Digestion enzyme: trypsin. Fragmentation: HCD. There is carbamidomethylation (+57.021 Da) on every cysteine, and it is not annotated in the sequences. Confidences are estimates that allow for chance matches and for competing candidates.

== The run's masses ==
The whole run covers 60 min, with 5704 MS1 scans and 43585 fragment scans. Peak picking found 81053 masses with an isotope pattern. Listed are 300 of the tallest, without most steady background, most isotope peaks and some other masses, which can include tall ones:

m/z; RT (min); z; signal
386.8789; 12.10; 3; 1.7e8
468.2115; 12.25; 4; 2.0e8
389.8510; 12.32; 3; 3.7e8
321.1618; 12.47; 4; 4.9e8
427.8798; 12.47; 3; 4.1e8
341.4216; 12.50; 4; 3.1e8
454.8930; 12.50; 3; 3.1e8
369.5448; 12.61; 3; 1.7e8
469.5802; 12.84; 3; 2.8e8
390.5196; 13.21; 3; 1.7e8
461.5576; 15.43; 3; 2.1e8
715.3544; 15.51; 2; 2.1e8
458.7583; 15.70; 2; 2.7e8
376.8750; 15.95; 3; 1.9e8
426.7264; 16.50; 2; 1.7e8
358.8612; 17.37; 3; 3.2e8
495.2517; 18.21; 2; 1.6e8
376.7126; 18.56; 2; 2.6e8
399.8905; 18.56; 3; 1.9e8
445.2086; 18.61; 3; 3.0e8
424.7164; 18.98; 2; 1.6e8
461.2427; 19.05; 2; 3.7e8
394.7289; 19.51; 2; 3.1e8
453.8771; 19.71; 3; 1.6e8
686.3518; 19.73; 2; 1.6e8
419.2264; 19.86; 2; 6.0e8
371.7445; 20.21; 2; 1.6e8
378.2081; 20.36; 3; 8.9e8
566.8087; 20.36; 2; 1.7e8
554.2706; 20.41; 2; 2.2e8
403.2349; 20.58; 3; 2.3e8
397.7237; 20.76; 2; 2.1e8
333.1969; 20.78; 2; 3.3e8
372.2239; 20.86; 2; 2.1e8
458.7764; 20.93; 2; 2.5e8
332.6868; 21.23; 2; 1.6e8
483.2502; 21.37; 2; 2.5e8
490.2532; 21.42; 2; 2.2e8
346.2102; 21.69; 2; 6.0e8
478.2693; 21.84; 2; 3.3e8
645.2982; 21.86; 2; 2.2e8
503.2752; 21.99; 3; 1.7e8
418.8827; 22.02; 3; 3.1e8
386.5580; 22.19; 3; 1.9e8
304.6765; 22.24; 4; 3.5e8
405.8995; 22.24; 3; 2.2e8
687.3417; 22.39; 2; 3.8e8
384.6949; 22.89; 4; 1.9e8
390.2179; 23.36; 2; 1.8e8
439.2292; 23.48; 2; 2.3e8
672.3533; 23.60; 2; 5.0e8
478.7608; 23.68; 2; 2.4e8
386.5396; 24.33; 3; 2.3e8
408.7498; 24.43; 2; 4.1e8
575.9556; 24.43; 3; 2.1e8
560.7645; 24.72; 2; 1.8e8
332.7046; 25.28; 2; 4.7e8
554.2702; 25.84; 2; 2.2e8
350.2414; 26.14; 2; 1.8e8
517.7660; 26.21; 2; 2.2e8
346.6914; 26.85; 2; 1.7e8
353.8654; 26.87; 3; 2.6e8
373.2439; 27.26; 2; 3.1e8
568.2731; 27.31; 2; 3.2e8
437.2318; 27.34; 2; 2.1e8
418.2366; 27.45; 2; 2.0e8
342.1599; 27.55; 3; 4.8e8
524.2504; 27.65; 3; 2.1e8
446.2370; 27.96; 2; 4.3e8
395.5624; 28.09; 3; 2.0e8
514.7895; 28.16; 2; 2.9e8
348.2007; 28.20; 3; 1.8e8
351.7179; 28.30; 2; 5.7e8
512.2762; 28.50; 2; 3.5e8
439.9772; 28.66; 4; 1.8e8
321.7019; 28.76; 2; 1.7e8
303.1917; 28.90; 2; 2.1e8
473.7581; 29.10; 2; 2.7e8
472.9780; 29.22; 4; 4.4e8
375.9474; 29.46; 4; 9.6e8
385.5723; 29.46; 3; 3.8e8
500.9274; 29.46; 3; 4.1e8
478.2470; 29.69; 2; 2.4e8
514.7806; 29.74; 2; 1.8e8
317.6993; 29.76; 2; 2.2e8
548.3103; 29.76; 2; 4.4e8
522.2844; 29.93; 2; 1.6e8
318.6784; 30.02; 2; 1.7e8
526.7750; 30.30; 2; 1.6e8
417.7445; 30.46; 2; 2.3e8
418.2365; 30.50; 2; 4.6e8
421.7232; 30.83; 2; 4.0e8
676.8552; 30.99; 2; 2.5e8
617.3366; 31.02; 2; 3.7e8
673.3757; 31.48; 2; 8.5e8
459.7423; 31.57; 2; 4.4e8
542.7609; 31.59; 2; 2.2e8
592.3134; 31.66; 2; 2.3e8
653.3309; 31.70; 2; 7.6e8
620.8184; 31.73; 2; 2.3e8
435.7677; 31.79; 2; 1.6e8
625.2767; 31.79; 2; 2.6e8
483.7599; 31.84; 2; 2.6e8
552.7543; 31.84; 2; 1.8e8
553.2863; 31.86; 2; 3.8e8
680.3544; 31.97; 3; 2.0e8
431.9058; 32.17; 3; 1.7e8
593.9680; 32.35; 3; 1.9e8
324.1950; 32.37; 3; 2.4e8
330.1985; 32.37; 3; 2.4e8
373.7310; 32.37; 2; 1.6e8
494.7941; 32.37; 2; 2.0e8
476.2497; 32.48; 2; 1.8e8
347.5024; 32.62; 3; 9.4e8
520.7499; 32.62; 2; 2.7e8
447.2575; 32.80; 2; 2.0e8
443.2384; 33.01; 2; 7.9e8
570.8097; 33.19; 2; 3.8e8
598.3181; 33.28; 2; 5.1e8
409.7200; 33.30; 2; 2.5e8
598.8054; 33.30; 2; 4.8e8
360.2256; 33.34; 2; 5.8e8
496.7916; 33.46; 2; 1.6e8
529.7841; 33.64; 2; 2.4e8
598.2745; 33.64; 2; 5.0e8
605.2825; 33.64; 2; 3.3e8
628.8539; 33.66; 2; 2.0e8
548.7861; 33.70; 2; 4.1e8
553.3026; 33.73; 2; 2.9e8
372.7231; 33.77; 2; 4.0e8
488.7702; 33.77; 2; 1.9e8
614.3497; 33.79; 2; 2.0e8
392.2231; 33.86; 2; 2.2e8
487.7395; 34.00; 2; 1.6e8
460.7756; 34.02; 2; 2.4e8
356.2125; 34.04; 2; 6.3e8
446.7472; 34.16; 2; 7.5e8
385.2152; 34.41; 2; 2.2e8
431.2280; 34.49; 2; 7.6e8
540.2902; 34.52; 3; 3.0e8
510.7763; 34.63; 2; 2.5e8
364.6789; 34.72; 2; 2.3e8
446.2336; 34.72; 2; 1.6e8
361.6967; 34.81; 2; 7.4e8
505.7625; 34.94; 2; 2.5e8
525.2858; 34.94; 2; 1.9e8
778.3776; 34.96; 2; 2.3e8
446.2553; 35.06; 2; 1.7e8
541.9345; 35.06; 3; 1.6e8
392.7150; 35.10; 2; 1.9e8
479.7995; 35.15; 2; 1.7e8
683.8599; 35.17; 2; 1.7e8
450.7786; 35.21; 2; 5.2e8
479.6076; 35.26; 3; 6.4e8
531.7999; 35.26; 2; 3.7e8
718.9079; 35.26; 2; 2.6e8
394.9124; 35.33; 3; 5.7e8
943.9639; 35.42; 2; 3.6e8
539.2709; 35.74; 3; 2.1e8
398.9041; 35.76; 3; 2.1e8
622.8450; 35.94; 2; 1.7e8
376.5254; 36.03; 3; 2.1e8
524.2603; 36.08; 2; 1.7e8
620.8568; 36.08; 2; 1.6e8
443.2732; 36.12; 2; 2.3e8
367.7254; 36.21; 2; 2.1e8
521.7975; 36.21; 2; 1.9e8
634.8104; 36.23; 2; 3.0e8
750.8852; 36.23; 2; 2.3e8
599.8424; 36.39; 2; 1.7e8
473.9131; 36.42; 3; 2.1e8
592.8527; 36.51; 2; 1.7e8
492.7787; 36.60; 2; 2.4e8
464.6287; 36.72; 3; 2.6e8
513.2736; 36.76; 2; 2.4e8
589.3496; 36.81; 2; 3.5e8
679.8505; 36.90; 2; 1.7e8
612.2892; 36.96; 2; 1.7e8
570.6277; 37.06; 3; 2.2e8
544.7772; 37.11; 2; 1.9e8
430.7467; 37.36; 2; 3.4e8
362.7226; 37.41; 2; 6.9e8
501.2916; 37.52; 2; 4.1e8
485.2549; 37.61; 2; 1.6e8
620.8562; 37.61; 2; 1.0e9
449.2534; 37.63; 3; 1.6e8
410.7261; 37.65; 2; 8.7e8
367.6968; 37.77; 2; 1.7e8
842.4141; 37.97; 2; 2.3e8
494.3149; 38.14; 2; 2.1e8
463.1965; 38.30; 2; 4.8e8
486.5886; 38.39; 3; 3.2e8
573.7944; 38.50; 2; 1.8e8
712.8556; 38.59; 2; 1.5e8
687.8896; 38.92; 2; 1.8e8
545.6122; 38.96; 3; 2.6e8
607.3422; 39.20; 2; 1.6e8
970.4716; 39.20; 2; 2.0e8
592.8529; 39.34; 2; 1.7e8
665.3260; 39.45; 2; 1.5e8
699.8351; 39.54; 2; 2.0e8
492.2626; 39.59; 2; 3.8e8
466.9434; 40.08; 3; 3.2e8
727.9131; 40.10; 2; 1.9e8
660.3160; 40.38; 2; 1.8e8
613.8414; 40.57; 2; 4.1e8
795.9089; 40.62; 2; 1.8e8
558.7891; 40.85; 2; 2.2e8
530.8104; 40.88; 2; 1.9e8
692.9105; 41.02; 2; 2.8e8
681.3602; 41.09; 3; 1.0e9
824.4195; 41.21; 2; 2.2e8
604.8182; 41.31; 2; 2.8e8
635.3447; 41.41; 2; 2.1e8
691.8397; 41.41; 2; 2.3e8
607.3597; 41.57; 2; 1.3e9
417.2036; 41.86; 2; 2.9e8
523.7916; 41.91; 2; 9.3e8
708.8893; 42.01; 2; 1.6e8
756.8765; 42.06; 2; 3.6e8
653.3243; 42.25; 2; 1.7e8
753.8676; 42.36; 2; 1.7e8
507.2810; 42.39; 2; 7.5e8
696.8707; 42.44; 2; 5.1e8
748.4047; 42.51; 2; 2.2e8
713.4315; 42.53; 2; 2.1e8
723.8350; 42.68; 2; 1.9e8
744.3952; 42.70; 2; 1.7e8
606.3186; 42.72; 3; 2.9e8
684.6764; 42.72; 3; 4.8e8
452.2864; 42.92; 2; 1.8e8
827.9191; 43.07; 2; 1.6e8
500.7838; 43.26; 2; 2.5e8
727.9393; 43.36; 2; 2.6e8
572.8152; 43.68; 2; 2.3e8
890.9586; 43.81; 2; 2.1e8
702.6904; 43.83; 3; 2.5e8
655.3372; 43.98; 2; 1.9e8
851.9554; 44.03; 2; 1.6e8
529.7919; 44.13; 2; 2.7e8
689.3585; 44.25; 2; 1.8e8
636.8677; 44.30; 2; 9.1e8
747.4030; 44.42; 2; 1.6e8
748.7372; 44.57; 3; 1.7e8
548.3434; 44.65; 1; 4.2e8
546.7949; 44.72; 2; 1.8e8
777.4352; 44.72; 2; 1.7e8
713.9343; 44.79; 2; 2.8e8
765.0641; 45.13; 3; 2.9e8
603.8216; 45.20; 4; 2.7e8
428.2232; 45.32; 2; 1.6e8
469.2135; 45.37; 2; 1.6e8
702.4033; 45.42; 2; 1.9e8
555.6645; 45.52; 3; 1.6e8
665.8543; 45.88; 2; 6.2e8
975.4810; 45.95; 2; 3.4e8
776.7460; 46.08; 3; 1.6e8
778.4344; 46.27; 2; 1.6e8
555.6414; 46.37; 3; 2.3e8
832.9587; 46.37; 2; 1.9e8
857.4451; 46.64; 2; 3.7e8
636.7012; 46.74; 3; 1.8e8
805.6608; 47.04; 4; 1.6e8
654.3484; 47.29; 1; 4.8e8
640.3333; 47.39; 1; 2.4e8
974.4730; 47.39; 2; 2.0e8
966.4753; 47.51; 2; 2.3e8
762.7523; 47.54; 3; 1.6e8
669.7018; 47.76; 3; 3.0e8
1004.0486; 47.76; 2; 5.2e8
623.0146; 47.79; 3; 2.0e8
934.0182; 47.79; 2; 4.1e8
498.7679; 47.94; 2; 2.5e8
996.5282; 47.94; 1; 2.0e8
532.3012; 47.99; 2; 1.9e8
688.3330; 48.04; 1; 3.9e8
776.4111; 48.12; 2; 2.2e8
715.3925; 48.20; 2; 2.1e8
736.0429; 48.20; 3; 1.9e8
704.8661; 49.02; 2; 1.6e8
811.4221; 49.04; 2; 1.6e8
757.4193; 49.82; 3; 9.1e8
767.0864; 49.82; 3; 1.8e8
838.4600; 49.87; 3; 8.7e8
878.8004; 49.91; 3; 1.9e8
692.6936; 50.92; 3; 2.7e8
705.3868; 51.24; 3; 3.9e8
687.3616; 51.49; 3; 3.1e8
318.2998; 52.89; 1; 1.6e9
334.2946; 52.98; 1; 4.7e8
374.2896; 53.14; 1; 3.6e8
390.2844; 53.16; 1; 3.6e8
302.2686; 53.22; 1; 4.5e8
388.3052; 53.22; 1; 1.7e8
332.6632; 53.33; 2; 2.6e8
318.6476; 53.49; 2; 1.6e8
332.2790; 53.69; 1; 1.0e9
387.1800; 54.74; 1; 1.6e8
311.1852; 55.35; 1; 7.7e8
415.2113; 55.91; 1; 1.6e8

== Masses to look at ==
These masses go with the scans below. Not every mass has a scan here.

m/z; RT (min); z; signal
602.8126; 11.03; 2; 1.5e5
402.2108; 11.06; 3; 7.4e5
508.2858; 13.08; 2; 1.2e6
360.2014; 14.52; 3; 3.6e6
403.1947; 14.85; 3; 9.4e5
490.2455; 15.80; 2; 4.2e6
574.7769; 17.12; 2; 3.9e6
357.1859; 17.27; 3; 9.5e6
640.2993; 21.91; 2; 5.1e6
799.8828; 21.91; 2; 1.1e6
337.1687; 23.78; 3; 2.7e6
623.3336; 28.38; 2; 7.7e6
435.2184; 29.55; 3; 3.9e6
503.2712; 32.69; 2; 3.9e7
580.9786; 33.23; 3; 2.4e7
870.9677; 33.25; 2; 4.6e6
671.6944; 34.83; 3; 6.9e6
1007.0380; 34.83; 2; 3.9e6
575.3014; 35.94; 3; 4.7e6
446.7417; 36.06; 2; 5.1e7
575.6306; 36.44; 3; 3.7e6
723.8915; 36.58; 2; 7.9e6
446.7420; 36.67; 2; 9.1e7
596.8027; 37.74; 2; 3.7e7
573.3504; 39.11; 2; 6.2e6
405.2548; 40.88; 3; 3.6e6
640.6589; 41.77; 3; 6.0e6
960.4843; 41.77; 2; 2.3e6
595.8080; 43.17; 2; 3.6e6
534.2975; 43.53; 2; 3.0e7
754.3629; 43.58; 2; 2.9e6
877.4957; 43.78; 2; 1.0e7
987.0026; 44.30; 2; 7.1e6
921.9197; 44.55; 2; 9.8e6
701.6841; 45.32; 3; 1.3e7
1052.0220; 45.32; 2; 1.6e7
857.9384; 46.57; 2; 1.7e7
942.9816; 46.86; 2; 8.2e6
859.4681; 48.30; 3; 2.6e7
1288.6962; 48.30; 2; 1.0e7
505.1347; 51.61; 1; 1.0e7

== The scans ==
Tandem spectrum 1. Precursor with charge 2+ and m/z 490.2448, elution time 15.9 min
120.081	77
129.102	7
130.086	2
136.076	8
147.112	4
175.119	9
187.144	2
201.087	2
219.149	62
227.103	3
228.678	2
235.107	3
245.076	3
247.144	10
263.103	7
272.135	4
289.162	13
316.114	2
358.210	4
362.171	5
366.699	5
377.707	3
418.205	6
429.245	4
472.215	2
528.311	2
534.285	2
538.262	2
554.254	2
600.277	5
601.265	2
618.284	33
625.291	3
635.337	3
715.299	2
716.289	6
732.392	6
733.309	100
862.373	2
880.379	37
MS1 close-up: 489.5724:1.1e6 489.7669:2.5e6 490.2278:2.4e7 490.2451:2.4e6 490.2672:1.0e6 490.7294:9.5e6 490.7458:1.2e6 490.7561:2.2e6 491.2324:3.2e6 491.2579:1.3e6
Sequence: (pyro)-QNPEVAPNK - 90%
Marked peaks: {"y(1)-H2O": 129.102, "y(1)-NH3": 130.086, "y(1)": 147.112, "y(3)": 358.210, "y(7)^2": 377.707, "y(4)": 429.245, "y(5)": 528.311}

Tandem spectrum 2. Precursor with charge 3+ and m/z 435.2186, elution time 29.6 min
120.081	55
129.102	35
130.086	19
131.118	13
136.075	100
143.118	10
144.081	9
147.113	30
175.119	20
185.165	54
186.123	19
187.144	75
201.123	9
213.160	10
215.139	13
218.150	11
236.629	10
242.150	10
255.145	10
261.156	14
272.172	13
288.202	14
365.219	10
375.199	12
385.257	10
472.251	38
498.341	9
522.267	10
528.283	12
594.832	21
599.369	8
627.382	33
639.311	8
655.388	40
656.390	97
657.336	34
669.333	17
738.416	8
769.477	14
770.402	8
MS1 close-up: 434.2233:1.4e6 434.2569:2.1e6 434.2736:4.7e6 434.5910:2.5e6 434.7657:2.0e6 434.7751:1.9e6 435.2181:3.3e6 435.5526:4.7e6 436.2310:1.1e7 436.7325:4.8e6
Sequence: VGHLDFYPNGGK - 99%
Marked peaks: {"F immonium": 120.081, "a(2)": 129.102, "y(1)-NH3": 130.086, "Y immonium": 136.075, "y(1)": 147.113, "y(2)-H2O": 186.123, "y(5)^2": 236.629, "y(3)": 261.156, "y(4)": 375.199, "y(5)": 472.251, "b(5)": 522.267, "b(6)": 669.333}

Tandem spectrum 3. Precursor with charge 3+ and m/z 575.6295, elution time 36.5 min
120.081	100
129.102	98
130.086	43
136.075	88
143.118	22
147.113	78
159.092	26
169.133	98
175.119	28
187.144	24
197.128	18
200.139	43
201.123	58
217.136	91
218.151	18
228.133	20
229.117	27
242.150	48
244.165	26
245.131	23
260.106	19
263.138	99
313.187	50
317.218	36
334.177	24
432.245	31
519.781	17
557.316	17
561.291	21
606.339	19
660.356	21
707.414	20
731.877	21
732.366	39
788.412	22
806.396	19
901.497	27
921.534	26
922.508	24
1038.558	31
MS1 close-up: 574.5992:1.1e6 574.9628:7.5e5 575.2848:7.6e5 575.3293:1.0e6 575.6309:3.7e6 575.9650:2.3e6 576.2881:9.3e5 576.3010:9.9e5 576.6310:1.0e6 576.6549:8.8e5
Sequence: IMQWQHLQVEN(deam)GLK - 99%
Marked peaks: {"y(1)-H2O": 129.102, "y(1)-NH3": 130.086, "y(1)": 147.113, "W immonium": 159.092, "a(2)": 217.136, "b(2)": 245.131, "y(3)": 317.218, "y(4)": 432.245, "y(9)^2": 519.781, "y(5)": 561.291, "y(6)": 660.356, "y(12)-H2O^2": 731.877, "y(12)-NH3^2": 732.366, "y(7)": 788.412, "y(13)^2": 806.396, "y(8)": 901.497, "y(9)": 1038.558}

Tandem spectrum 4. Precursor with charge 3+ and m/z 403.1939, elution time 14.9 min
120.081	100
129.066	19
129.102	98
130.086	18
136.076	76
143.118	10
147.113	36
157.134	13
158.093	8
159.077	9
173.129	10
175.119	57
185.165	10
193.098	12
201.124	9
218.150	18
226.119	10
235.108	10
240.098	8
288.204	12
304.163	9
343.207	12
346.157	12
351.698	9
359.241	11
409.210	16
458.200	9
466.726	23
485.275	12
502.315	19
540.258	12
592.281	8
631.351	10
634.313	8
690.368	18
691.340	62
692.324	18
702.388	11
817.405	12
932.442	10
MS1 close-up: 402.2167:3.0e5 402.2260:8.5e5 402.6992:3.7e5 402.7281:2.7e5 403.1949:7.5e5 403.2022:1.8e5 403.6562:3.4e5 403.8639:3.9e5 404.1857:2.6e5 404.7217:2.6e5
Sequence: GAFDDAEAQKR - 99%
Marked peaks: {"F immonium": 120.081, "b(2)": 129.066, "y(1)-NH3": 158.093, "y(1)": 175.119, "y(6)^2": 351.698, "y(7)^2": 409.210, "y(8)^2": 466.726, "y(4)": 502.315, "y(9)^2": 540.258, "y(5)": 631.351, "y(6)": 702.388, "y(8)": 932.442}

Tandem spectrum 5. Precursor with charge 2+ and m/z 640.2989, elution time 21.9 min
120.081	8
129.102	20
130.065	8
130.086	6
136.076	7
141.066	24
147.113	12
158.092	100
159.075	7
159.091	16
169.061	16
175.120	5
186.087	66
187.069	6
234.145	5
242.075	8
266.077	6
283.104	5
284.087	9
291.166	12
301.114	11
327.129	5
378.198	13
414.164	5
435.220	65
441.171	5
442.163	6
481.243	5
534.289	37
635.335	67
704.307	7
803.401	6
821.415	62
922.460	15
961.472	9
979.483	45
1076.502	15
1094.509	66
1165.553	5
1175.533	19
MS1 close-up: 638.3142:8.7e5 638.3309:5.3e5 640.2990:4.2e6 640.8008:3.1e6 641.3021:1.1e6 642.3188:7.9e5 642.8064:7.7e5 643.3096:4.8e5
Sequence: NADGTWTVGSGSK - 99%
Marked peaks: {"y(1)-H2O": 129.102, "y(1)-NH3": 130.086, "int GT-H2O": 141.066, "y(1)": 147.113, "a(2)": 158.092, "int GT": 159.075, "W immonium": 159.091, "b(2)-NH3": 169.061, "b(2)": 186.087, "int AD": 187.069, "y(2)": 234.145, "b(3)-H2O": 283.104, "b(3)-NH3": 284.087, "y(3)": 291.166, "b(3)": 301.114, "y(4)": 378.198, "y(5)": 435.220, "b(5)-H2O": 441.171, "y(10)-H2O^2": 481.243, "y(6)": 534.289, "y(7)": 635.335, "y(8)-H2O": 803.401, "y(8)": 821.415, "y(9)": 922.460, "y(10)-H2O": 961.472, "y(10)": 979.483, "y(11)-H2O": 1076.502, "y(11)": 1094.509, "y(12)": 1165.553}

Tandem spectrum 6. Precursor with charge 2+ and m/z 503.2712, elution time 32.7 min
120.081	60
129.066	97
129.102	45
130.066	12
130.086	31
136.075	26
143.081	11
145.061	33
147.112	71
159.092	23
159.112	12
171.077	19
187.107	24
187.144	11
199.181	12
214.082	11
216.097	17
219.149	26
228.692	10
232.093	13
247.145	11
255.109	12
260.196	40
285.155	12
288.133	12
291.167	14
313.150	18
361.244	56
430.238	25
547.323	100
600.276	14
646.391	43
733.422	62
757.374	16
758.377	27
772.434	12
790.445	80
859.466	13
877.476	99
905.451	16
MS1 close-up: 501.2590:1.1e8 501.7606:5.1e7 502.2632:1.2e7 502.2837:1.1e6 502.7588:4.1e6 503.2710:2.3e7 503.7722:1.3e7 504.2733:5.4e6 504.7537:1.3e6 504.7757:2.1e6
Sequence: GASGSVWTLK - 99%
Marked peaks: {"b(2)": 129.066, "y(1)-H2O": 129.102, "y(1)-NH3": 130.086, "int SG": 145.061, "y(1)": 147.112, "W immonium": 159.092, "int SV-CO": 159.112, "int SV": 187.107, "int SGS-H2O": 214.082, "b(3)": 216.097, "int SGS": 232.093, "b(4)-H2O": 255.109, "y(2)": 260.196, "int WT": 288.133, "y(3)": 361.244, "y(8)-H2O^2": 430.238, "y(4)": 547.323, "y(5)": 646.391, "y(6)": 733.422, "y(7)-H2O": 772.434, "y(7)": 790.445, "y(8)-H2O": 859.466, "y(8)": 877.476}

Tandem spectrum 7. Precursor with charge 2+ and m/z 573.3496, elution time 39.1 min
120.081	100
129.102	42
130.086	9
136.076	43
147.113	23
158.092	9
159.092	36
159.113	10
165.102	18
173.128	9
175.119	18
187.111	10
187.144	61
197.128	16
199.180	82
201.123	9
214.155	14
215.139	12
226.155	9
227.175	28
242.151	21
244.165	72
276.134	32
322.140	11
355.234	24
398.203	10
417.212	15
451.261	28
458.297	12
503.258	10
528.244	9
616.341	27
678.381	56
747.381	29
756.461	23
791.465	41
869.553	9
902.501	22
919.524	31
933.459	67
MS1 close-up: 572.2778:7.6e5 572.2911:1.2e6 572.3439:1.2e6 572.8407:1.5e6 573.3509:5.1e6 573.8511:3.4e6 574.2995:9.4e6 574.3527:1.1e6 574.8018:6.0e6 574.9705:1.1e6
Sequence: LLQIGYTLPK - 99%
Marked peaks: {"y(1)-H2O": 129.102, "y(1)-NH3": 130.086, "Y immonium": 136.076, "y(1)": 147.113, "int TL-CO": 187.144, "int TL-H2O": 197.128, "a(2)": 199.180, "int LQ-CO": 214.155, "int TL": 215.139, "y(2)-H2O": 226.155, "b(2)": 227.175, "int LQ": 242.151, "y(2)": 244.165, "int GYT": 322.140, "b(3)": 355.234, "y(8)-H2O^2": 451.261, "y(4)": 458.297, "y(6)": 678.381, "y(7)": 791.465, "y(8)-NH3": 902.501, "y(8)": 919.524}

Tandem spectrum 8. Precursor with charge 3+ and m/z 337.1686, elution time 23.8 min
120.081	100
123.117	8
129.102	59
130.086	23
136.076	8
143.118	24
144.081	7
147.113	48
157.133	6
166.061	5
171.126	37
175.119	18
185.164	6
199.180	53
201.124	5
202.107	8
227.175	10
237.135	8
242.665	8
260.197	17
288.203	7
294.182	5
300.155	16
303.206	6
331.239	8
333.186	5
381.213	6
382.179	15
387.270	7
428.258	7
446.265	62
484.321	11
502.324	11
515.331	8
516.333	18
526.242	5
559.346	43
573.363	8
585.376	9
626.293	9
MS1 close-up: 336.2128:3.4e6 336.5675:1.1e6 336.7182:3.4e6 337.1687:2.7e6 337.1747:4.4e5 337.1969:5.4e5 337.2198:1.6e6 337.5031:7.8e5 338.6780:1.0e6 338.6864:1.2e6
Sequence: FVHNMSFK - 99%
Marked peaks: {"F immonium": 120.081, "y(1)-H2O": 129.102, "y(1)-NH3": 130.086, "y(1)": 147.113, "y(2)": 294.182, "y(3)": 381.213, "y(6)^2": 382.179, "y(5)": 626.293}

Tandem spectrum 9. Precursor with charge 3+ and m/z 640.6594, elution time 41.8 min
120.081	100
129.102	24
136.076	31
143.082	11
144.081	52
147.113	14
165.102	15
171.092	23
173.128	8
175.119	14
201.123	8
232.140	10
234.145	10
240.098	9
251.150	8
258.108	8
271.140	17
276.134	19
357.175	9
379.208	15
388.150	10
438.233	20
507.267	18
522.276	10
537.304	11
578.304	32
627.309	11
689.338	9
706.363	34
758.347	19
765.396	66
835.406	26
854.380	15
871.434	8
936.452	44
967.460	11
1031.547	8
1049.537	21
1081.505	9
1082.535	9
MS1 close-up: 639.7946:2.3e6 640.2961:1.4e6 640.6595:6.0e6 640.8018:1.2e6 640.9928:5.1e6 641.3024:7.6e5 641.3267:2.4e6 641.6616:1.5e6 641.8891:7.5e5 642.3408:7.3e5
Sequence: AAQVEQMLLTEQAQFGR - 99%
Marked peaks: {"F immonium": 120.081, "b(2)": 143.082, "y(1)": 175.119, "y(2)": 232.140, "int EQ-H2O": 240.098, "int EQ": 258.108, "b(3)": 271.140, "int QF": 276.134, "int QVE": 357.175, "y(3)": 379.208, "y(4)": 507.267, "y(5)": 578.304, "b(6)": 627.309, "y(6)-NH3": 689.338, "y(6)": 706.363, "b(7)": 758.347, "y(7)": 835.406, "b(8)": 871.434, "y(8)": 936.452, "y(9)": 1049.537}

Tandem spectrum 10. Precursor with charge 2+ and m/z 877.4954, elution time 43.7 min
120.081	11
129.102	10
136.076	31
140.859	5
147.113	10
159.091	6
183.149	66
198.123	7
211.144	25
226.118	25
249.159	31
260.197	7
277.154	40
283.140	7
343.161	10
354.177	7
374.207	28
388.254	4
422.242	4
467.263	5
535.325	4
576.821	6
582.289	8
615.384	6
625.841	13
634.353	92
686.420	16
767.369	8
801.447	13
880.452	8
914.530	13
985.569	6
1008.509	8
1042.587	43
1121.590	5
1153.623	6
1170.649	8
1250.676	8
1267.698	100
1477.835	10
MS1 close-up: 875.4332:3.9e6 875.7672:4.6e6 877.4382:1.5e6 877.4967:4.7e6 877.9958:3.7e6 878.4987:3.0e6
Sequence: YLPIPQGALDANLQLK - 99%
Marked peaks: {"y(1)-H2O": 129.102, "Y immonium": 136.076, "y(1)": 147.113, "int LP-CO": 183.149, "int PQ-CO": 198.123, "int LP": 211.144, "int PQ": 226.118, "a(2)": 249.159, "y(2)": 260.197, "b(2)": 277.154, "int PQG": 283.140, "int PQGA": 354.177, "b(3)": 374.207, "y(3)": 388.254, "int PQGAL": 467.263, "y(11)-H2O^2": 576.821, "int PQGALD": 582.289, "y(5)": 615.384, "y(12)-NH3^2": 625.841, "y(12)^2": 634.353, "y(6)": 686.420, "y(7)": 801.447, "y(8)": 914.530, "y(9)": 985.569, "y(10)": 1042.587, "b(11)-H2O": 1121.590, "y(11)-NH3": 1153.623, "y(11)": 1170.649, "y(12)-NH3": 1250.676, "y(12)": 1267.698, "y(14)": 1477.835}

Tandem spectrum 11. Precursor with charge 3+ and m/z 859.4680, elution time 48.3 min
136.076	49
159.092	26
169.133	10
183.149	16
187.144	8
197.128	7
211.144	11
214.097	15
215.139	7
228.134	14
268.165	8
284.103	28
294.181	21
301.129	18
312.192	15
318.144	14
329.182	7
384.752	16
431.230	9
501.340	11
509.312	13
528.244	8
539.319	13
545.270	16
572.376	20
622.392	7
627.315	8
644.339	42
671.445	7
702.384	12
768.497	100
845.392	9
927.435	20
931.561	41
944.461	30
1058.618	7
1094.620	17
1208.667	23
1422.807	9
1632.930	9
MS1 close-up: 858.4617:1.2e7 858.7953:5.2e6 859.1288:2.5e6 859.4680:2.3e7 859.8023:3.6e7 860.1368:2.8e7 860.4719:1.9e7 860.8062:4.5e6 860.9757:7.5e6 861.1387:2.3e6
Sequence: WNPGYINVPITLNYYPVAGLALK - 99%
Marked peaks: {"Y immonium": 136.076, "W immonium": 159.092, "int VP-CO": 169.133, "int PI-CO": 183.149, "int IT-CO": 187.144, "int VP": 197.128, "int PI": 211.144, "int IT": 215.139, "int IN": 228.134, "int PVA": 268.165, "b(2)-NH3": 284.103, "int PIT-H2O": 294.181, "b(2)": 301.129, "int PIT": 312.192, "int PGY": 318.144, "int TLN": 329.182, "y(8)^2": 384.752, "int PGYI": 431.230, "y(5)": 501.340, "int PITLN": 539.319, "int PGYIN": 545.270, "y(6)": 572.376, "int PGYINV": 644.339, "y(7)": 671.445, "int PITLNY": 702.384, "y(8)": 768.497, "b(7)": 845.392, "b(8)-NH3": 927.435, "y(9)": 931.561, "b(8)": 944.461, "y(10)": 1094.620, "y(11)": 1208.667, "y(13)": 1422.807, "y(15)": 1632.930}

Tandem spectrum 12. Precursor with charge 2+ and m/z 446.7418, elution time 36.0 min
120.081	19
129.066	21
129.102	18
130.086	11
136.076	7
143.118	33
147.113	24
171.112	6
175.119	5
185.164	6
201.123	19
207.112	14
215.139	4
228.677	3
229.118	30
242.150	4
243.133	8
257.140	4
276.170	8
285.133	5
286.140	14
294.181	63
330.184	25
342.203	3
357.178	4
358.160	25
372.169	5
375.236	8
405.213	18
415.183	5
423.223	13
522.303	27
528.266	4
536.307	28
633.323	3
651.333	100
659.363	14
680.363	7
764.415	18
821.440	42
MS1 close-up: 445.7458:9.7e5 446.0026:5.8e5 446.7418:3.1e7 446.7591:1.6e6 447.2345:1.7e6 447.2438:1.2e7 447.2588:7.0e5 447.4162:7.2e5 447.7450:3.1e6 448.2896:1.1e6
Sequence: AGLDLEFK - 50% / AGIDLEFK - 50%
I/L variants: identical fragment masses.
Marked peaks, taking the likeliest candidate: {"F immonium": 120.081, "b(2)": 129.066, "y(1)-H2O": 129.102, "y(1)-NH3": 130.086, "int GL-CO": 143.118, "y(1)": 147.113, "int GL": 171.112, "int LD-CO": 201.123, "int LE-CO": 215.139, "int LD": 229.118, "b(3)": 242.150, "int LE": 243.133, "y(2)-H2O": 276.170, "int GLD": 286.140, "y(2)": 294.181, "int LDL": 342.203, "b(4)": 357.178, "int DLE": 358.160, "y(3)-H2O": 405.213, "y(3)": 423.223, "y(4)": 536.307, "y(5)-H2O": 633.323, "y(5)": 651.333, "y(6)": 764.415, "y(7)": 821.440}

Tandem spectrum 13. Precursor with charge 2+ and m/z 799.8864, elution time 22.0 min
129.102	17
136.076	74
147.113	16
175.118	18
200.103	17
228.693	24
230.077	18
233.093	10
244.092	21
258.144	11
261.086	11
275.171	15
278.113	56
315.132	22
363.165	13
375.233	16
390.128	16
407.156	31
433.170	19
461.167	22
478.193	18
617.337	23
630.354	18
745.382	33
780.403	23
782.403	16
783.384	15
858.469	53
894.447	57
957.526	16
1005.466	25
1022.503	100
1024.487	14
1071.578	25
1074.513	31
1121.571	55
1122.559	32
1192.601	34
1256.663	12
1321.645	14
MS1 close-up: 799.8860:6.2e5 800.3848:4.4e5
Sequence: YNEAVQNYNQTVR - 90%
Marked peaks: {"Y immonium": 136.076, "y(1)": 175.118, "int NE": 244.092, "b(2)-NH3": 261.086, "b(2)": 278.113, "int NEA": 315.132, "y(3)": 375.233, "b(3)-NH3": 390.128, "b(3)": 407.156, "b(4)-NH3": 461.167, "b(4)": 478.193, "y(5)": 617.337, "y(6)": 780.403, "y(7)": 894.447, "y(8)-NH3": 1005.466, "y(8)": 1022.503, "y(9)": 1121.571, "y(10)": 1192.601, "y(11)": 1321.645}

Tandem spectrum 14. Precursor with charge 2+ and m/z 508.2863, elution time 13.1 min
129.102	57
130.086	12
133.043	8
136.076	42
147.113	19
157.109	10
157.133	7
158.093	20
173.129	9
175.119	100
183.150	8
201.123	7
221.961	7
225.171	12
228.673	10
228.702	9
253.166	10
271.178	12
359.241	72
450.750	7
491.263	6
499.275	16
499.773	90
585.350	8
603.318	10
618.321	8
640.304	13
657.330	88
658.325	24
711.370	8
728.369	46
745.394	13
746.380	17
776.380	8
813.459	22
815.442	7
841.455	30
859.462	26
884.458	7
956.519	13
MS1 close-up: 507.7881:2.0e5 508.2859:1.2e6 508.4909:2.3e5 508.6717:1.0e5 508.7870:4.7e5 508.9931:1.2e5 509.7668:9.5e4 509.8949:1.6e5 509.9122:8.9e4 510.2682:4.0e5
Sequence: RLQSGDALR - 99%
Marked peaks: {"y(1)-H2O": 157.109, "y(1)-NH3": 158.093, "y(1)": 175.119, "b(2)-NH3": 253.166, "y(2)-NH3": 271.178, "y(3)": 359.241, "precursor-NH3^2": 499.773, "y(6)": 618.321, "b(6)-NH3": 640.304, "b(6)": 657.330, "b(7)": 728.369, "y(7)": 746.380, "a(8)": 813.459, "b(8)": 841.455, "y(8)": 859.462}

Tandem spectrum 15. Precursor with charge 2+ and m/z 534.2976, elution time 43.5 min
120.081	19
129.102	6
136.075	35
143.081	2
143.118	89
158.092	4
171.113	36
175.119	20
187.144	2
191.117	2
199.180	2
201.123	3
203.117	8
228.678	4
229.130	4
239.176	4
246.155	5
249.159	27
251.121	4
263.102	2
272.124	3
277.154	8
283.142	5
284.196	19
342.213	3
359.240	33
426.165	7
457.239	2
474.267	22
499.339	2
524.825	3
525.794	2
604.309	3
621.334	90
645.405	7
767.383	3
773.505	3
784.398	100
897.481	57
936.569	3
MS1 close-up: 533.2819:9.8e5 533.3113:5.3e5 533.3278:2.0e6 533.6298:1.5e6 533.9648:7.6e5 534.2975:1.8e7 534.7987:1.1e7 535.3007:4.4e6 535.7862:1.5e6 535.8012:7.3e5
Sequence: GILYFDLAR - 99%
Marked peaks: {"F immonium": 120.081, "Y immonium": 136.075, "a(2)": 143.118, "y(1)-NH3": 158.092, "b(2)": 171.113, "y(1)": 175.119, "y(2)-NH3": 229.130, "y(2)": 246.155, "int LY-CO": 249.159, "int FD": 263.102, "int LY": 277.154, "b(3)": 284.196, "y(3)-NH3": 342.213, "y(3)": 359.240, "int YFD": 426.165, "y(4)-NH3": 457.239, "y(4)": 474.267, "y(5)-NH3": 604.309, "y(5)": 621.334, "y(6)": 784.398, "y(7)": 897.481}

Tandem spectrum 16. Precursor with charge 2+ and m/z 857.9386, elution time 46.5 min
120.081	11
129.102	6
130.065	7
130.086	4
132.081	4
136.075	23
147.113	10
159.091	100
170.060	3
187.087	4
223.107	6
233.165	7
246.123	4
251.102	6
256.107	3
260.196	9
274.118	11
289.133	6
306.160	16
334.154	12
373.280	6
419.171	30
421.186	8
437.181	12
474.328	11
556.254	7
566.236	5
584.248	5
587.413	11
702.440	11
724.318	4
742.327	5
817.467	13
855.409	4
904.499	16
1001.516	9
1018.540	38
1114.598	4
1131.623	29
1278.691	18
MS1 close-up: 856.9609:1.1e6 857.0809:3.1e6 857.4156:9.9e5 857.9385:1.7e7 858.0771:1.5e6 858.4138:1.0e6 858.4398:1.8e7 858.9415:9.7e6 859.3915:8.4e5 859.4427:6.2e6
Sequence: YSWFINSN(deam)DITLLK - 99%
Marked peaks: {"F immonium": 120.081, "y(1)-H2O": 129.102, "y(1)-NH3": 130.086, "Y immonium": 136.075, "y(1)": 147.113, "W immonium": 159.091, "a(2)": 223.107, "int SW-CO": 246.123, "b(2)": 251.102, "int SW-H2O": 256.107, "y(2)": 260.196, "int SW": 274.118, "int WF-CO": 306.160, "int WF": 334.154, "y(3)": 373.280, "b(3)-H2O": 419.171, "int SWF": 421.186, "b(3)": 437.181, "y(4)": 474.328, "a(4)": 556.254, "b(4)-H2O": 566.236, "b(4)": 584.248, "y(5)": 587.413, "y(6)": 702.440, "y(7)": 817.467, "y(8)": 904.499, "y(9)-NH3": 1001.516, "y(9)": 1018.540, "y(10)-NH3": 1114.598, "y(10)": 1131.623, "y(11)": 1278.691}

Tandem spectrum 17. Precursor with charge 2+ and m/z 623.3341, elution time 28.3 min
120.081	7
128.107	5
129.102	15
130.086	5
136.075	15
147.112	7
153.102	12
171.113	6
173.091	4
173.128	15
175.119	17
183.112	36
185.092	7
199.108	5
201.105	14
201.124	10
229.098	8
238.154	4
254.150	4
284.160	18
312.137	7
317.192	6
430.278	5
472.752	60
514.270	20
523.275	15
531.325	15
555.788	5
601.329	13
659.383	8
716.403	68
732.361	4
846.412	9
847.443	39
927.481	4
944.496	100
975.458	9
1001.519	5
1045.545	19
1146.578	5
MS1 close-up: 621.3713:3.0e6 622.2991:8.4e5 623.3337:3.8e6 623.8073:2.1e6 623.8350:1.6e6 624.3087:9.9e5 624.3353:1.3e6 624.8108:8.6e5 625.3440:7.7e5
Sequence: VTTPMGQTIAAR - 99%
Marked peaks: {"int TP-CO": 171.113, "a(2)": 173.128, "y(1)": 175.119, "b(2)-H2O": 183.112, "int TP": 199.108, "int PM-CO": 201.105, "b(2)": 201.124, "int PM": 229.098, "b(3)-H2O": 284.160, "y(3)": 317.192, "y(4)": 430.278, "y(9)^2": 472.752, "y(10)-H2O^2": 514.270, "y(10)^2": 523.275, "y(5)": 531.325, "y(6)": 659.383, "y(7)": 716.403, "y(8)": 847.443, "y(9)": 944.496, "y(10)": 1045.545}

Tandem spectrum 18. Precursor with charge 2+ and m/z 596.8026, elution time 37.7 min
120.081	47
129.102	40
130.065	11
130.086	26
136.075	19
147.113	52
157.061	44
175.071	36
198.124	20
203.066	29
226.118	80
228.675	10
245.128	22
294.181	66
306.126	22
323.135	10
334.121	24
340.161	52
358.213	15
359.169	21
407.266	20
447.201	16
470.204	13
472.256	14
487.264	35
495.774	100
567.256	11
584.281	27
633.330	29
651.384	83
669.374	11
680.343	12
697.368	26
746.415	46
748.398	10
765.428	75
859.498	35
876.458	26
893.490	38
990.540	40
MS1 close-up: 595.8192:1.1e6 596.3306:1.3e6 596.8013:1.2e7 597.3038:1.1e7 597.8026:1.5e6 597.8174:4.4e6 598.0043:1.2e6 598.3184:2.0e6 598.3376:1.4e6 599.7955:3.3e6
Sequence: SDPQNPFIFK - 99%
Marked peaks: {"F immonium": 120.081, "y(1)-H2O": 129.102, "y(1)-NH3": 130.086, "y(1)": 147.113, "a(2)": 175.071, "int PQ-CO": 198.124, "b(2)": 203.066, "int PQ": 226.118, "int PF": 245.128, "y(2)": 294.181, "int PQN": 340.161, "int PFI": 358.213, "int NPF": 359.169, "y(3)": 407.266, "int NPFI": 472.256, "y(8)-NH3^2": 487.264, "y(8)^2": 495.774, "int PQNPF": 584.281, "y(5)": 651.384, "int PQNPFI": 697.368, "y(6)-NH3": 748.398, "y(6)": 765.428, "y(7)-NH3": 876.458, "y(7)": 893.490, "y(8)": 990.540}

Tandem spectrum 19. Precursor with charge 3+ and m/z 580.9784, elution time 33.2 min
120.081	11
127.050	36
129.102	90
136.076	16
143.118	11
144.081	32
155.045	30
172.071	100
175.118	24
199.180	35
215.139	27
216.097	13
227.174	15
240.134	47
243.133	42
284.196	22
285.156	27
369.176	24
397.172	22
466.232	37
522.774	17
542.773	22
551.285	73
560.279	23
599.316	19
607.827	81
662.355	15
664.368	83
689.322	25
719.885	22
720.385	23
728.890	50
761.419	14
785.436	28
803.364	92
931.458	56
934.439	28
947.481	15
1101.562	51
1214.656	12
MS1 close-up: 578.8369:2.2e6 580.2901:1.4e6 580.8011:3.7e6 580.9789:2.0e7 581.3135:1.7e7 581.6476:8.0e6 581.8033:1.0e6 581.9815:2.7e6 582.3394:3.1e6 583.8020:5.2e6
Sequence: GNLELLGLKNEQQER - 99%
Marked peaks: {"b(2)-NH3": 155.045, "b(2)": 172.071, "y(1)": 175.118, "int LL-CO": 199.180, "int LE-CO": 215.139, "int LL": 227.174, "int LE": 243.133, "int LLG": 284.196, "b(3)": 285.156, "b(4)-NH3": 397.172, "y(7)^2": 466.232, "y(8)^2": 522.774, "y(9)-NH3^2": 542.773, "y(9)^2": 551.285, "y(4)": 560.279, "y(10)-NH3^2": 599.316, "y(10)^2": 607.827, "y(11)^2": 664.368, "y(5)": 689.322, "y(12)-H2O^2": 719.885, "y(12)-H2O^2 M+1": 720.385, "y(12)^2": 728.890, "y(13)^2": 785.436, "y(6)": 803.364, "y(7)": 931.458, "y(9)": 1101.562, "y(10)": 1214.656}

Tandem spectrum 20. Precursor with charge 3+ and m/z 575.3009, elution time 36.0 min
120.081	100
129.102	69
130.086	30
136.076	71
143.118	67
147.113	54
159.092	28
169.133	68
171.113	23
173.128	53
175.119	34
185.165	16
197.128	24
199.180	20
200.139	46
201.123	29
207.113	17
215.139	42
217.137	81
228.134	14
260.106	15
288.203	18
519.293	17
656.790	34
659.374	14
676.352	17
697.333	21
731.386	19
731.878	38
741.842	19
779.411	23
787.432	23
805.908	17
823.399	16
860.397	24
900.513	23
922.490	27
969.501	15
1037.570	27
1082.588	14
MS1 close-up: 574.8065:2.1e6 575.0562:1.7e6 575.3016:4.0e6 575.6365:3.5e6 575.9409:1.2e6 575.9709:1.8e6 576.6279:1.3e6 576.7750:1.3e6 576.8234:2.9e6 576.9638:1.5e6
Against scan 3, this peptide measures about 0.99 Da lighter. The peaks in common include that scan's y(1). Shifted by that mass, divided by the ion's charge: scan 3's y(6) to 659.374, y(7) to 787.432, y(8) to 900.513, y(9) to 1037.570, y(9)^2 to 519.293.
Sequence: IMQWQHLQVENGLK - 99%
Marked peaks: {"y(1)-H2O": 129.102, "y(1)-NH3": 130.086, "y(1)": 147.113, "W immonium": 159.092, "a(2)": 217.137, "y(9)^2": 519.293, "y(6)": 659.374, "y(11)^2": 676.352, "y(12)-H2O^2": 731.386, "y(12)-NH3^2": 731.878, "y(7)": 787.432, "y(13)^2": 805.908, "y(8)": 900.513, "y(9)": 1037.570}

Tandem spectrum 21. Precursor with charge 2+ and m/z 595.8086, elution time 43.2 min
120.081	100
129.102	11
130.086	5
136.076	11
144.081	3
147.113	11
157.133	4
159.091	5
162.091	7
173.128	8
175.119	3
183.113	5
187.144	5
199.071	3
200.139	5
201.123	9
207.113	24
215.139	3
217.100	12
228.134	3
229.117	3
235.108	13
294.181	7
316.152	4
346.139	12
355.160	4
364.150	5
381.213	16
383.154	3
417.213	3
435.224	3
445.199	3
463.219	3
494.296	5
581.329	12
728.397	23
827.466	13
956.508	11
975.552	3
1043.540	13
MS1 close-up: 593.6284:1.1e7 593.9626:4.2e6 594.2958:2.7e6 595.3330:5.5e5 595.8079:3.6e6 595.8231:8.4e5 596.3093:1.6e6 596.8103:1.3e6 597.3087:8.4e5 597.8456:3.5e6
Sequence: FSEVFSISFK - 99%
Marked peaks: {"F immonium": 120.081, "y(1)-H2O": 129.102, "y(1)-NH3": 130.086, "y(1)": 147.113, "int SI-CO": 173.128, "int SI-H2O": 183.113, "int SI": 201.123, "a(2)": 207.113, "int EV": 229.117, "b(2)": 235.108, "y(2)": 294.181, "int SEV": 316.152, "b(3)-H2O": 346.139, "b(3)": 364.150, "y(3)": 381.213, "a(4)": 435.224, "b(4)": 463.219, "y(4)": 494.296, "y(5)": 581.329, "y(6)": 728.397, "y(7)": 827.466, "y(8)": 956.508, "y(9)": 1043.540}

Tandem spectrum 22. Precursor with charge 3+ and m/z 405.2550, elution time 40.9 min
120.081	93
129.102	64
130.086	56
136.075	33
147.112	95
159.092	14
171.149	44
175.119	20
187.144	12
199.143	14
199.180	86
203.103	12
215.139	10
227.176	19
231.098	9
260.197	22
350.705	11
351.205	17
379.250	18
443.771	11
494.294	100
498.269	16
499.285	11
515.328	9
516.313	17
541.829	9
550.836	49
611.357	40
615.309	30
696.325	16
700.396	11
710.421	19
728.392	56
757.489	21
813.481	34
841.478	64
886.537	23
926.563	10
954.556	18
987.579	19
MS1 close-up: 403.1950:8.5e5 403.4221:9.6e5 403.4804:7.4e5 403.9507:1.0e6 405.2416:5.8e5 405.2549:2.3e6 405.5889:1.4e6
Sequence: LLTEIRDLLK - 99%
Marked peaks: {"y(1)-H2O": 129.102, "y(1)-NH3": 130.086, "y(1)": 147.112, "y(3)^2": 187.144, "a(2)": 199.180, "int TE-CO": 203.103, "int LT": 215.139, "b(2)": 227.176, "int TE": 231.098, "y(2)": 260.197, "y(6)^2": 379.250, "y(7)^2": 443.771, "y(8)^2": 494.294, "y(9)-H2O^2": 541.829, "y(9)^2": 550.836, "y(6)": 757.489, "a(7)": 813.481, "b(7)": 841.478, "y(7)": 886.537, "a(8)": 926.563, "b(8)": 954.556, "y(8)": 987.579}

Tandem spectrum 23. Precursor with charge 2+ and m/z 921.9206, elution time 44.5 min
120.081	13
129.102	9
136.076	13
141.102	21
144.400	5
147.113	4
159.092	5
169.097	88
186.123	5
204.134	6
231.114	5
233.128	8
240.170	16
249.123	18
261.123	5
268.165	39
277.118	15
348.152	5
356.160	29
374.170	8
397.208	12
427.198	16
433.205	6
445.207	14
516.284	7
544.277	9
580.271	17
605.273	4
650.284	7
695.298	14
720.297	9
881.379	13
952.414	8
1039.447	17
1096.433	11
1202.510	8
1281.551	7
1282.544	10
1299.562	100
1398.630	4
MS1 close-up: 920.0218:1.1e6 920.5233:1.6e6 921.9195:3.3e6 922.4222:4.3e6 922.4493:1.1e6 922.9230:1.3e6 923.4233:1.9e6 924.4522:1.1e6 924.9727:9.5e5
Sequence: EFPAVPYSAWDFNDGK - 99%
Marked peaks: {"F immonium": 120.081, "y(1)-H2O": 129.102, "Y immonium": 136.076, "int PA-CO": 141.102, "y(1)": 147.113, "W immonium": 159.092, "int PA": 169.097, "y(2)-H2O": 186.123, "y(2)": 204.134, "int PY-CO": 233.128, "a(2)": 249.123, "int PY": 261.123, "int PAV": 268.165, "b(2)": 277.118, "b(3)-H2O": 356.160, "b(3)": 374.170, "b(4)-H2O": 427.198, "y(4)": 433.205, "b(4)": 445.207, "a(5)": 516.284, "b(5)": 544.277, "y(5)": 580.271, "int PYSAW": 605.273, "y(11)^2": 650.284, "y(6)": 695.298, "int PYSAWD": 720.297, "y(7)": 881.379, "y(8)": 952.414, "y(9)": 1039.447, "y(10)": 1202.510, "y(11)-H2O": 1281.551, "y(11)-NH3": 1282.544, "y(11)": 1299.562, "y(12)": 1398.630}

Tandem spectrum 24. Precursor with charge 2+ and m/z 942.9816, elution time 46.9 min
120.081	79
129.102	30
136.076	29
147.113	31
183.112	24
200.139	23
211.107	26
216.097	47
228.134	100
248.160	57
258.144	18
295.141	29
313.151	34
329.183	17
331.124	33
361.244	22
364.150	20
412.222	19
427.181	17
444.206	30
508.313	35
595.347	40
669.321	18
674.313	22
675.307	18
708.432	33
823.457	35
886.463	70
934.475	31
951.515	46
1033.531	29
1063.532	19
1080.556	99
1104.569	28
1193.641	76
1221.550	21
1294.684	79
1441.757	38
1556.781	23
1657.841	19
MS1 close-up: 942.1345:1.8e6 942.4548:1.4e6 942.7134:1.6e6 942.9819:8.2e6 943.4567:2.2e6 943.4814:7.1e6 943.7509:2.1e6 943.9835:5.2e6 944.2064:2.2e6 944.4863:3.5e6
Sequence: INTDFTLEQDLSFITK - 99%
Marked peaks: {"F immonium": 120.081, "y(1)-H2O": 129.102, "y(1)": 147.113, "a(2)": 200.139, "b(2)-NH3": 211.107, "int NT": 216.097, "b(2)": 228.134, "y(2)": 248.160, "b(3)": 329.183, "int NTD": 331.124, "y(3)": 361.244, "int TDF": 364.150, "b(4)-NH3": 427.181, "b(4)": 444.206, "y(4)": 508.313, "y(5)": 595.347, "b(6)-H2O": 674.313, "y(6)": 708.432, "y(7)": 823.457, "precursor-NH3^2": 934.475, "y(8)": 951.515, "y(9)-NH3": 1063.532, "y(9)": 1080.556, "y(10)": 1193.641, "y(11)": 1294.684, "y(12)": 1441.757, "y(13)": 1556.781, "y(14)": 1657.841}

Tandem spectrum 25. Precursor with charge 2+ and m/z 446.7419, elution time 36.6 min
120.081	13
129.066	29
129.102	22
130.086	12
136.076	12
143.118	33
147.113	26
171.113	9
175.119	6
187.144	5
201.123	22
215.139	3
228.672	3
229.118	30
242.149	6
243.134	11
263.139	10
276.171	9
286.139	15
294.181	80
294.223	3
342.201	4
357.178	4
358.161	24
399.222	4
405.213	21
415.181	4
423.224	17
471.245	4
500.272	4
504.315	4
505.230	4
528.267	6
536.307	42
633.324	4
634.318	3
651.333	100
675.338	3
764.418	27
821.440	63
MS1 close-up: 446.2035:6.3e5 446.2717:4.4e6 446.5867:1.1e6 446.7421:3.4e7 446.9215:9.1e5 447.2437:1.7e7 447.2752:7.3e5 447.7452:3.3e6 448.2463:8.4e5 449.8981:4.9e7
Sequence: AGLDLEFK - 50% / AGIDLEFK - 50%
I/L variants: identical fragment masses.
Marked peaks, taking the likeliest candidate: {"F immonium": 120.081, "b(2)": 129.066, "y(1)-H2O": 129.102, "y(1)-NH3": 130.086, "int GL-CO": 143.118, "y(1)": 147.113, "int GL": 171.113, "int LD-CO": 201.123, "int LE-CO": 215.139, "int LD": 229.118, "b(3)": 242.149, "int LE": 243.134, "y(2)-H2O": 276.171, "int GLD": 286.139, "y(2)": 294.181, "int LDL": 342.201, "b(4)": 357.178, "int DLE": 358.161, "int GLDL": 399.222, "y(3)-H2O": 405.213, "y(3)": 423.224, "int LDLE": 471.245, "int DLEF": 505.230, "y(4)": 536.307, "y(5)-H2O": 633.324, "y(5)": 651.333, "y(6)": 764.418, "y(7)": 821.440}

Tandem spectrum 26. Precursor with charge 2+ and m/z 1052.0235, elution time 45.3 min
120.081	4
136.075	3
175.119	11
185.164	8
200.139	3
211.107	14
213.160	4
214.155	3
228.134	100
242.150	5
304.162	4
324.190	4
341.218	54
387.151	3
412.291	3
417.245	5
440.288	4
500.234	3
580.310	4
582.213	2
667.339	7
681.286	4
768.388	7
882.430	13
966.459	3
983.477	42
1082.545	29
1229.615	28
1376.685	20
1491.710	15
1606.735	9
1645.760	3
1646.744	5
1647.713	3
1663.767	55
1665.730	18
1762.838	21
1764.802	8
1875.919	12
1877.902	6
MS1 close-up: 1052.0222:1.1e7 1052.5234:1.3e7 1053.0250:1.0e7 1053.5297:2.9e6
Sequence: VQLVGDDFFVTNTSYLER - 99%
Marked peaks: {"F immonium": 120.081, "Y immonium": 136.075, "y(1)": 175.119, "int LV-CO": 185.164, "a(2)": 200.139, "b(2)-NH3": 211.107, "int LV": 213.160, "int QL-CO": 214.155, "b(2)": 228.134, "int QL": 242.150, "y(2)": 304.162, "b(3)-NH3": 324.190, "b(3)": 341.218, "int VGDD": 387.151, "a(4)": 412.291, "y(3)": 417.245, "b(4)": 440.288, "y(4)": 580.310, "y(5)": 667.339, "y(6)": 768.388, "y(7)": 882.430, "y(8)-NH3": 966.459, "y(8)": 983.477, "y(9)": 1082.545, "y(10)": 1229.615, "y(11)": 1376.685, "y(12)": 1491.710, "y(13)": 1606.735, "y(14)-H2O": 1645.760, "y(14)-NH3": 1646.744, "y(14)": 1663.767, "y(15)": 1762.838, "y(16)": 1875.919}

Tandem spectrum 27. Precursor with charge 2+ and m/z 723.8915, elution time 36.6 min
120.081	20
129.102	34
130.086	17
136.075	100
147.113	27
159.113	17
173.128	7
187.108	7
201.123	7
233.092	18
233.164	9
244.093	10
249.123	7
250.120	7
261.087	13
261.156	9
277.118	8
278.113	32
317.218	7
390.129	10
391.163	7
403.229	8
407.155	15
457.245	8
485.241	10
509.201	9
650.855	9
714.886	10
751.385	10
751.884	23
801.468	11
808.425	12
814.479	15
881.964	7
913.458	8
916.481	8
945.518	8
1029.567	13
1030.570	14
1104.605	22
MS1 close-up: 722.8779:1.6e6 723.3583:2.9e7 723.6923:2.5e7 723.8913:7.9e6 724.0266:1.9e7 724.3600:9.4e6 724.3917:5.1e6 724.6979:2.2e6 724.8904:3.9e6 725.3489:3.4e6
Sequence: QPIYMGGAIIAANK - 90%
Marked peaks: {"y(1)-H2O": 129.102, "y(1)-NH3": 130.086, "Y immonium": 136.075, "y(1)": 147.113, "y(2)": 261.156, "y(4)": 403.229, "b(4)-NH3": 485.241, "precursor-H2O^2": 714.886, "y(9)": 814.479, "b(9)-H2O": 913.458, "y(10)": 945.518}

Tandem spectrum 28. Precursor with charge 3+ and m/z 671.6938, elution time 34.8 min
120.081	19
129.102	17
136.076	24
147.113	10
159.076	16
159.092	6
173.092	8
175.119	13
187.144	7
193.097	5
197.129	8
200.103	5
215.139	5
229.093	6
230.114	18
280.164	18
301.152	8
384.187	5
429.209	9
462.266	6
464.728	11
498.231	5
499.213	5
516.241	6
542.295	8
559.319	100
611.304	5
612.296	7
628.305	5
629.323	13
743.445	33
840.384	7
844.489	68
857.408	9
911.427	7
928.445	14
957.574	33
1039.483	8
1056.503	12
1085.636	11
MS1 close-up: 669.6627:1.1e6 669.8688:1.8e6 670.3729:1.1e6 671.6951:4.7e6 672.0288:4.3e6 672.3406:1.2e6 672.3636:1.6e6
Sequence: AGATTSIDATHIEAIPTVSR picked at isotope +2 - 90%
Marked peaks: {"y(1)": 175.119, "b(3)": 200.103, "int GAT": 230.114, "y(5)^2": 280.164, "b(4)": 301.152, "b(5)-H2O": 384.187, "y(4)": 462.266, "y(5)-NH3": 542.295, "y(5)": 559.319, "y(7)": 743.445}

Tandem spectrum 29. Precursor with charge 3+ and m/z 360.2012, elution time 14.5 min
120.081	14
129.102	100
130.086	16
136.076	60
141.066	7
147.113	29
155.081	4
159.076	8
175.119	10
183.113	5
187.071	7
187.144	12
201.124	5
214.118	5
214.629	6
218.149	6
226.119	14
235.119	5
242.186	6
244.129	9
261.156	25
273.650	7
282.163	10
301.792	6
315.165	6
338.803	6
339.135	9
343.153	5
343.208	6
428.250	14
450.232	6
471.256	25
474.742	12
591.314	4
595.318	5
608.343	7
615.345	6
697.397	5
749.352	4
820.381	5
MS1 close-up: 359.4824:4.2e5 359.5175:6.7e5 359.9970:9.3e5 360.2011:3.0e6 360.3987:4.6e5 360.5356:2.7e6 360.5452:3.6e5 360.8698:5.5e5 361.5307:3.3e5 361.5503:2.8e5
Sequence: LKADYQVNK - 99%
Marked peaks: {"y(1)-H2O": 129.102, "y(1)-NH3": 130.086, "Y immonium": 136.076, "y(1)": 147.113, "int AD-CO": 159.076, "int AD": 187.071, "int VN": 214.118, "b(4)^2": 214.629, "b(2)": 242.186, "y(2)-NH3": 244.129, "y(2)": 261.156, "int KAD": 315.165, "b(4)": 428.250, "y(4)-NH3": 471.256, "y(8)-NH3^2": 474.742, "b(5)": 591.314, "y(6)-NH3": 749.352, "y(7)-NH3": 820.381}

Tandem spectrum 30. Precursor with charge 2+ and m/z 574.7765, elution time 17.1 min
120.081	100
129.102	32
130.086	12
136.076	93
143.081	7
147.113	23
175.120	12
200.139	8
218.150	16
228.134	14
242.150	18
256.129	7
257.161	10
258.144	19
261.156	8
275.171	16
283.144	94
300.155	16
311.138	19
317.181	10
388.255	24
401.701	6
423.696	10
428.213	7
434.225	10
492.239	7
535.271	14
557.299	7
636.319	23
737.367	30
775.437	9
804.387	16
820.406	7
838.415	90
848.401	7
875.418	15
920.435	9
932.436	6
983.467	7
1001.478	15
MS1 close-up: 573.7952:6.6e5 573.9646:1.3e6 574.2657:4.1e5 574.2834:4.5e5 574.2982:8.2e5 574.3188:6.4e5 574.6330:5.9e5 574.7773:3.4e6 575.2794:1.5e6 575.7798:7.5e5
Sequence: FYTTTTSEAK - 99%
Marked peaks: {"F immonium": 120.081, "y(1)-H2O": 129.102, "y(1)-NH3": 130.086, "Y immonium": 136.076, "y(1)": 147.113, "y(2)-H2O": 200.139, "y(2)": 218.150, "a(2)": 283.144, "b(2)": 311.138, "y(4)": 434.225, "y(9)-H2O^2": 492.239, "y(5)": 535.271, "y(6)": 636.319, "y(7)": 737.367, "y(8)-H2O": 820.406, "y(8)": 838.415, "y(9)-H2O": 983.467, "y(9)": 1001.478}

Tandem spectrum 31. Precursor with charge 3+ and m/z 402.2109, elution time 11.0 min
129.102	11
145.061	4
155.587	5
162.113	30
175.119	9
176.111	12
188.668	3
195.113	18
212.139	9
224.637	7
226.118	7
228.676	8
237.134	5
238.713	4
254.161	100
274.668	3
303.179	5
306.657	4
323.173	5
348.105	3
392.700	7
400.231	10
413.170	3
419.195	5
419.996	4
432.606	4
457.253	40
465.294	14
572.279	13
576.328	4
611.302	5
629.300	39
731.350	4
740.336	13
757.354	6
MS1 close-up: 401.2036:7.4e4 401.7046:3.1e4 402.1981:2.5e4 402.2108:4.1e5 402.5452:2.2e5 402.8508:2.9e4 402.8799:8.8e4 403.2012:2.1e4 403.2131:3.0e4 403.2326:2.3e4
Sequence: RPPPQGDGPQR - 99%
Marked peaks: {"y(1)": 175.119, "b(3)^2": 176.111, "int PP": 195.113, "b(4)^2": 224.637, "int PQ": 226.118, "b(2)-NH3": 237.134, "b(2)": 254.161, "y(2)": 303.179, "int PPQ": 323.173, "y(3)": 400.231, "y(8)-NH3^2": 419.195, "y(4)": 457.253, "y(5)": 572.279, "b(5)": 576.328, "y(6)": 629.300, "b(7)-NH3": 731.350, "y(7)-NH3": 740.336, "y(7)": 757.354}

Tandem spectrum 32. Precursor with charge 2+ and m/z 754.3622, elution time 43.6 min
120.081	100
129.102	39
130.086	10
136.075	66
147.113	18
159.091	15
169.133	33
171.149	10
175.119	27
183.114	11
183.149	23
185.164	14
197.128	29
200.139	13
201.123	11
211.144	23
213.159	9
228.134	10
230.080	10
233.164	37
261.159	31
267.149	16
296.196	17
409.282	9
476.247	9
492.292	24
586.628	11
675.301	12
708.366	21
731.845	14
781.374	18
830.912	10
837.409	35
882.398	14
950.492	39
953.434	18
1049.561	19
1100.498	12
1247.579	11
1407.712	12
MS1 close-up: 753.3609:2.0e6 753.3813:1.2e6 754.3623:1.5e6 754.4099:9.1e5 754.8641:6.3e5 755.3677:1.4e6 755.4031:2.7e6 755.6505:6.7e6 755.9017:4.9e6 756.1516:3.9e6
Sequence: LFFFANYENTNK - 99%
Marked peaks: {"F immonium": 120.081, "y(1)-H2O": 129.102, "y(1)-NH3": 130.086, "Y immonium": 136.075, "y(1)": 147.113, "a(2)": 233.164, "b(2)": 261.159, "y(4)": 476.247, "y(7)": 882.398, "y(8)": 953.434, "y(9)": 1100.498, "b(10)": 1247.579}

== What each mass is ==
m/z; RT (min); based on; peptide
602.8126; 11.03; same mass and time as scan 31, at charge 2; RPPPQGDGPQR
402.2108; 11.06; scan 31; RPPPQGDGPQR
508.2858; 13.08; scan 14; RLQSGDALR
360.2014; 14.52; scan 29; LKADYQVNK
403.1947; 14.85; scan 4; GAFDDAEAQKR
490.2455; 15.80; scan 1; (pyro)-QNPEVAPNK
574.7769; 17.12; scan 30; FYTTTTSEAK
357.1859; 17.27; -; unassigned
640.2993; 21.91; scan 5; NADGTWTVGSGSK
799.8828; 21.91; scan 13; YNEAVQNYNQTVR
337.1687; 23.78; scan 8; FVHNMSFK
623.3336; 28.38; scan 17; VTTPMGQTIAAR
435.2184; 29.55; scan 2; VGHLDFYPNGGK
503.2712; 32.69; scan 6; GASGSVWTLK
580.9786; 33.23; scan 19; GNLELLGLKNEQQER
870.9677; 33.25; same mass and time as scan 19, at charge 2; GNLELLGLKNEQQER
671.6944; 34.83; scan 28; AGATTSIDATHIEAIPTVSR picked at isotope +2
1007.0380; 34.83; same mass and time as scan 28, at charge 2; AGATTSIDATHIEAIPTVSR picked at isotope +2
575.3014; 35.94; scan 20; IMQWQHLQVENGLK
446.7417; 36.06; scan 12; AGLDLEFK (I or L uncertain)
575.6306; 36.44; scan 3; IMQWQHLQVEN(deam)GLK
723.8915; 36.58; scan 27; QPIYMGGAIIAANK
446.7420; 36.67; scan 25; AGLDLEFK (I or L uncertain)
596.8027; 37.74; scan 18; SDPQNPFIFK
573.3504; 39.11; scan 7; LLQIGYTLPK
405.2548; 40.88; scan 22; LLTEIRDLLK
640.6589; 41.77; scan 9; AAQVEQMLLTEQAQFGR
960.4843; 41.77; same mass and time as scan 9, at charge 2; AAQVEQMLLTEQAQFGR
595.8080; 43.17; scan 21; FSEVFSISFK
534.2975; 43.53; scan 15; GILYFDLAR
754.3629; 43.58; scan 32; LFFFANYENTNK
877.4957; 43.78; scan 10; YLPIPQGALDANLQLK
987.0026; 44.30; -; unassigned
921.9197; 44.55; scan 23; EFPAVPYSAWDFNDGK
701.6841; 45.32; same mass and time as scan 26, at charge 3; VQLVGDDFFVTNTSYLER
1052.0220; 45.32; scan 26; VQLVGDDFFVTNTSYLER
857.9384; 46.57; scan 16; YSWFINSN(deam)DITLLK
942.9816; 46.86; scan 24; INTDFTLEQDLSFITK
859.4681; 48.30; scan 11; WNPGYINVPITLNYYPVAGLALK
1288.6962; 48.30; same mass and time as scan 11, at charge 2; WNPGYINVPITLNYYPVAGLALK
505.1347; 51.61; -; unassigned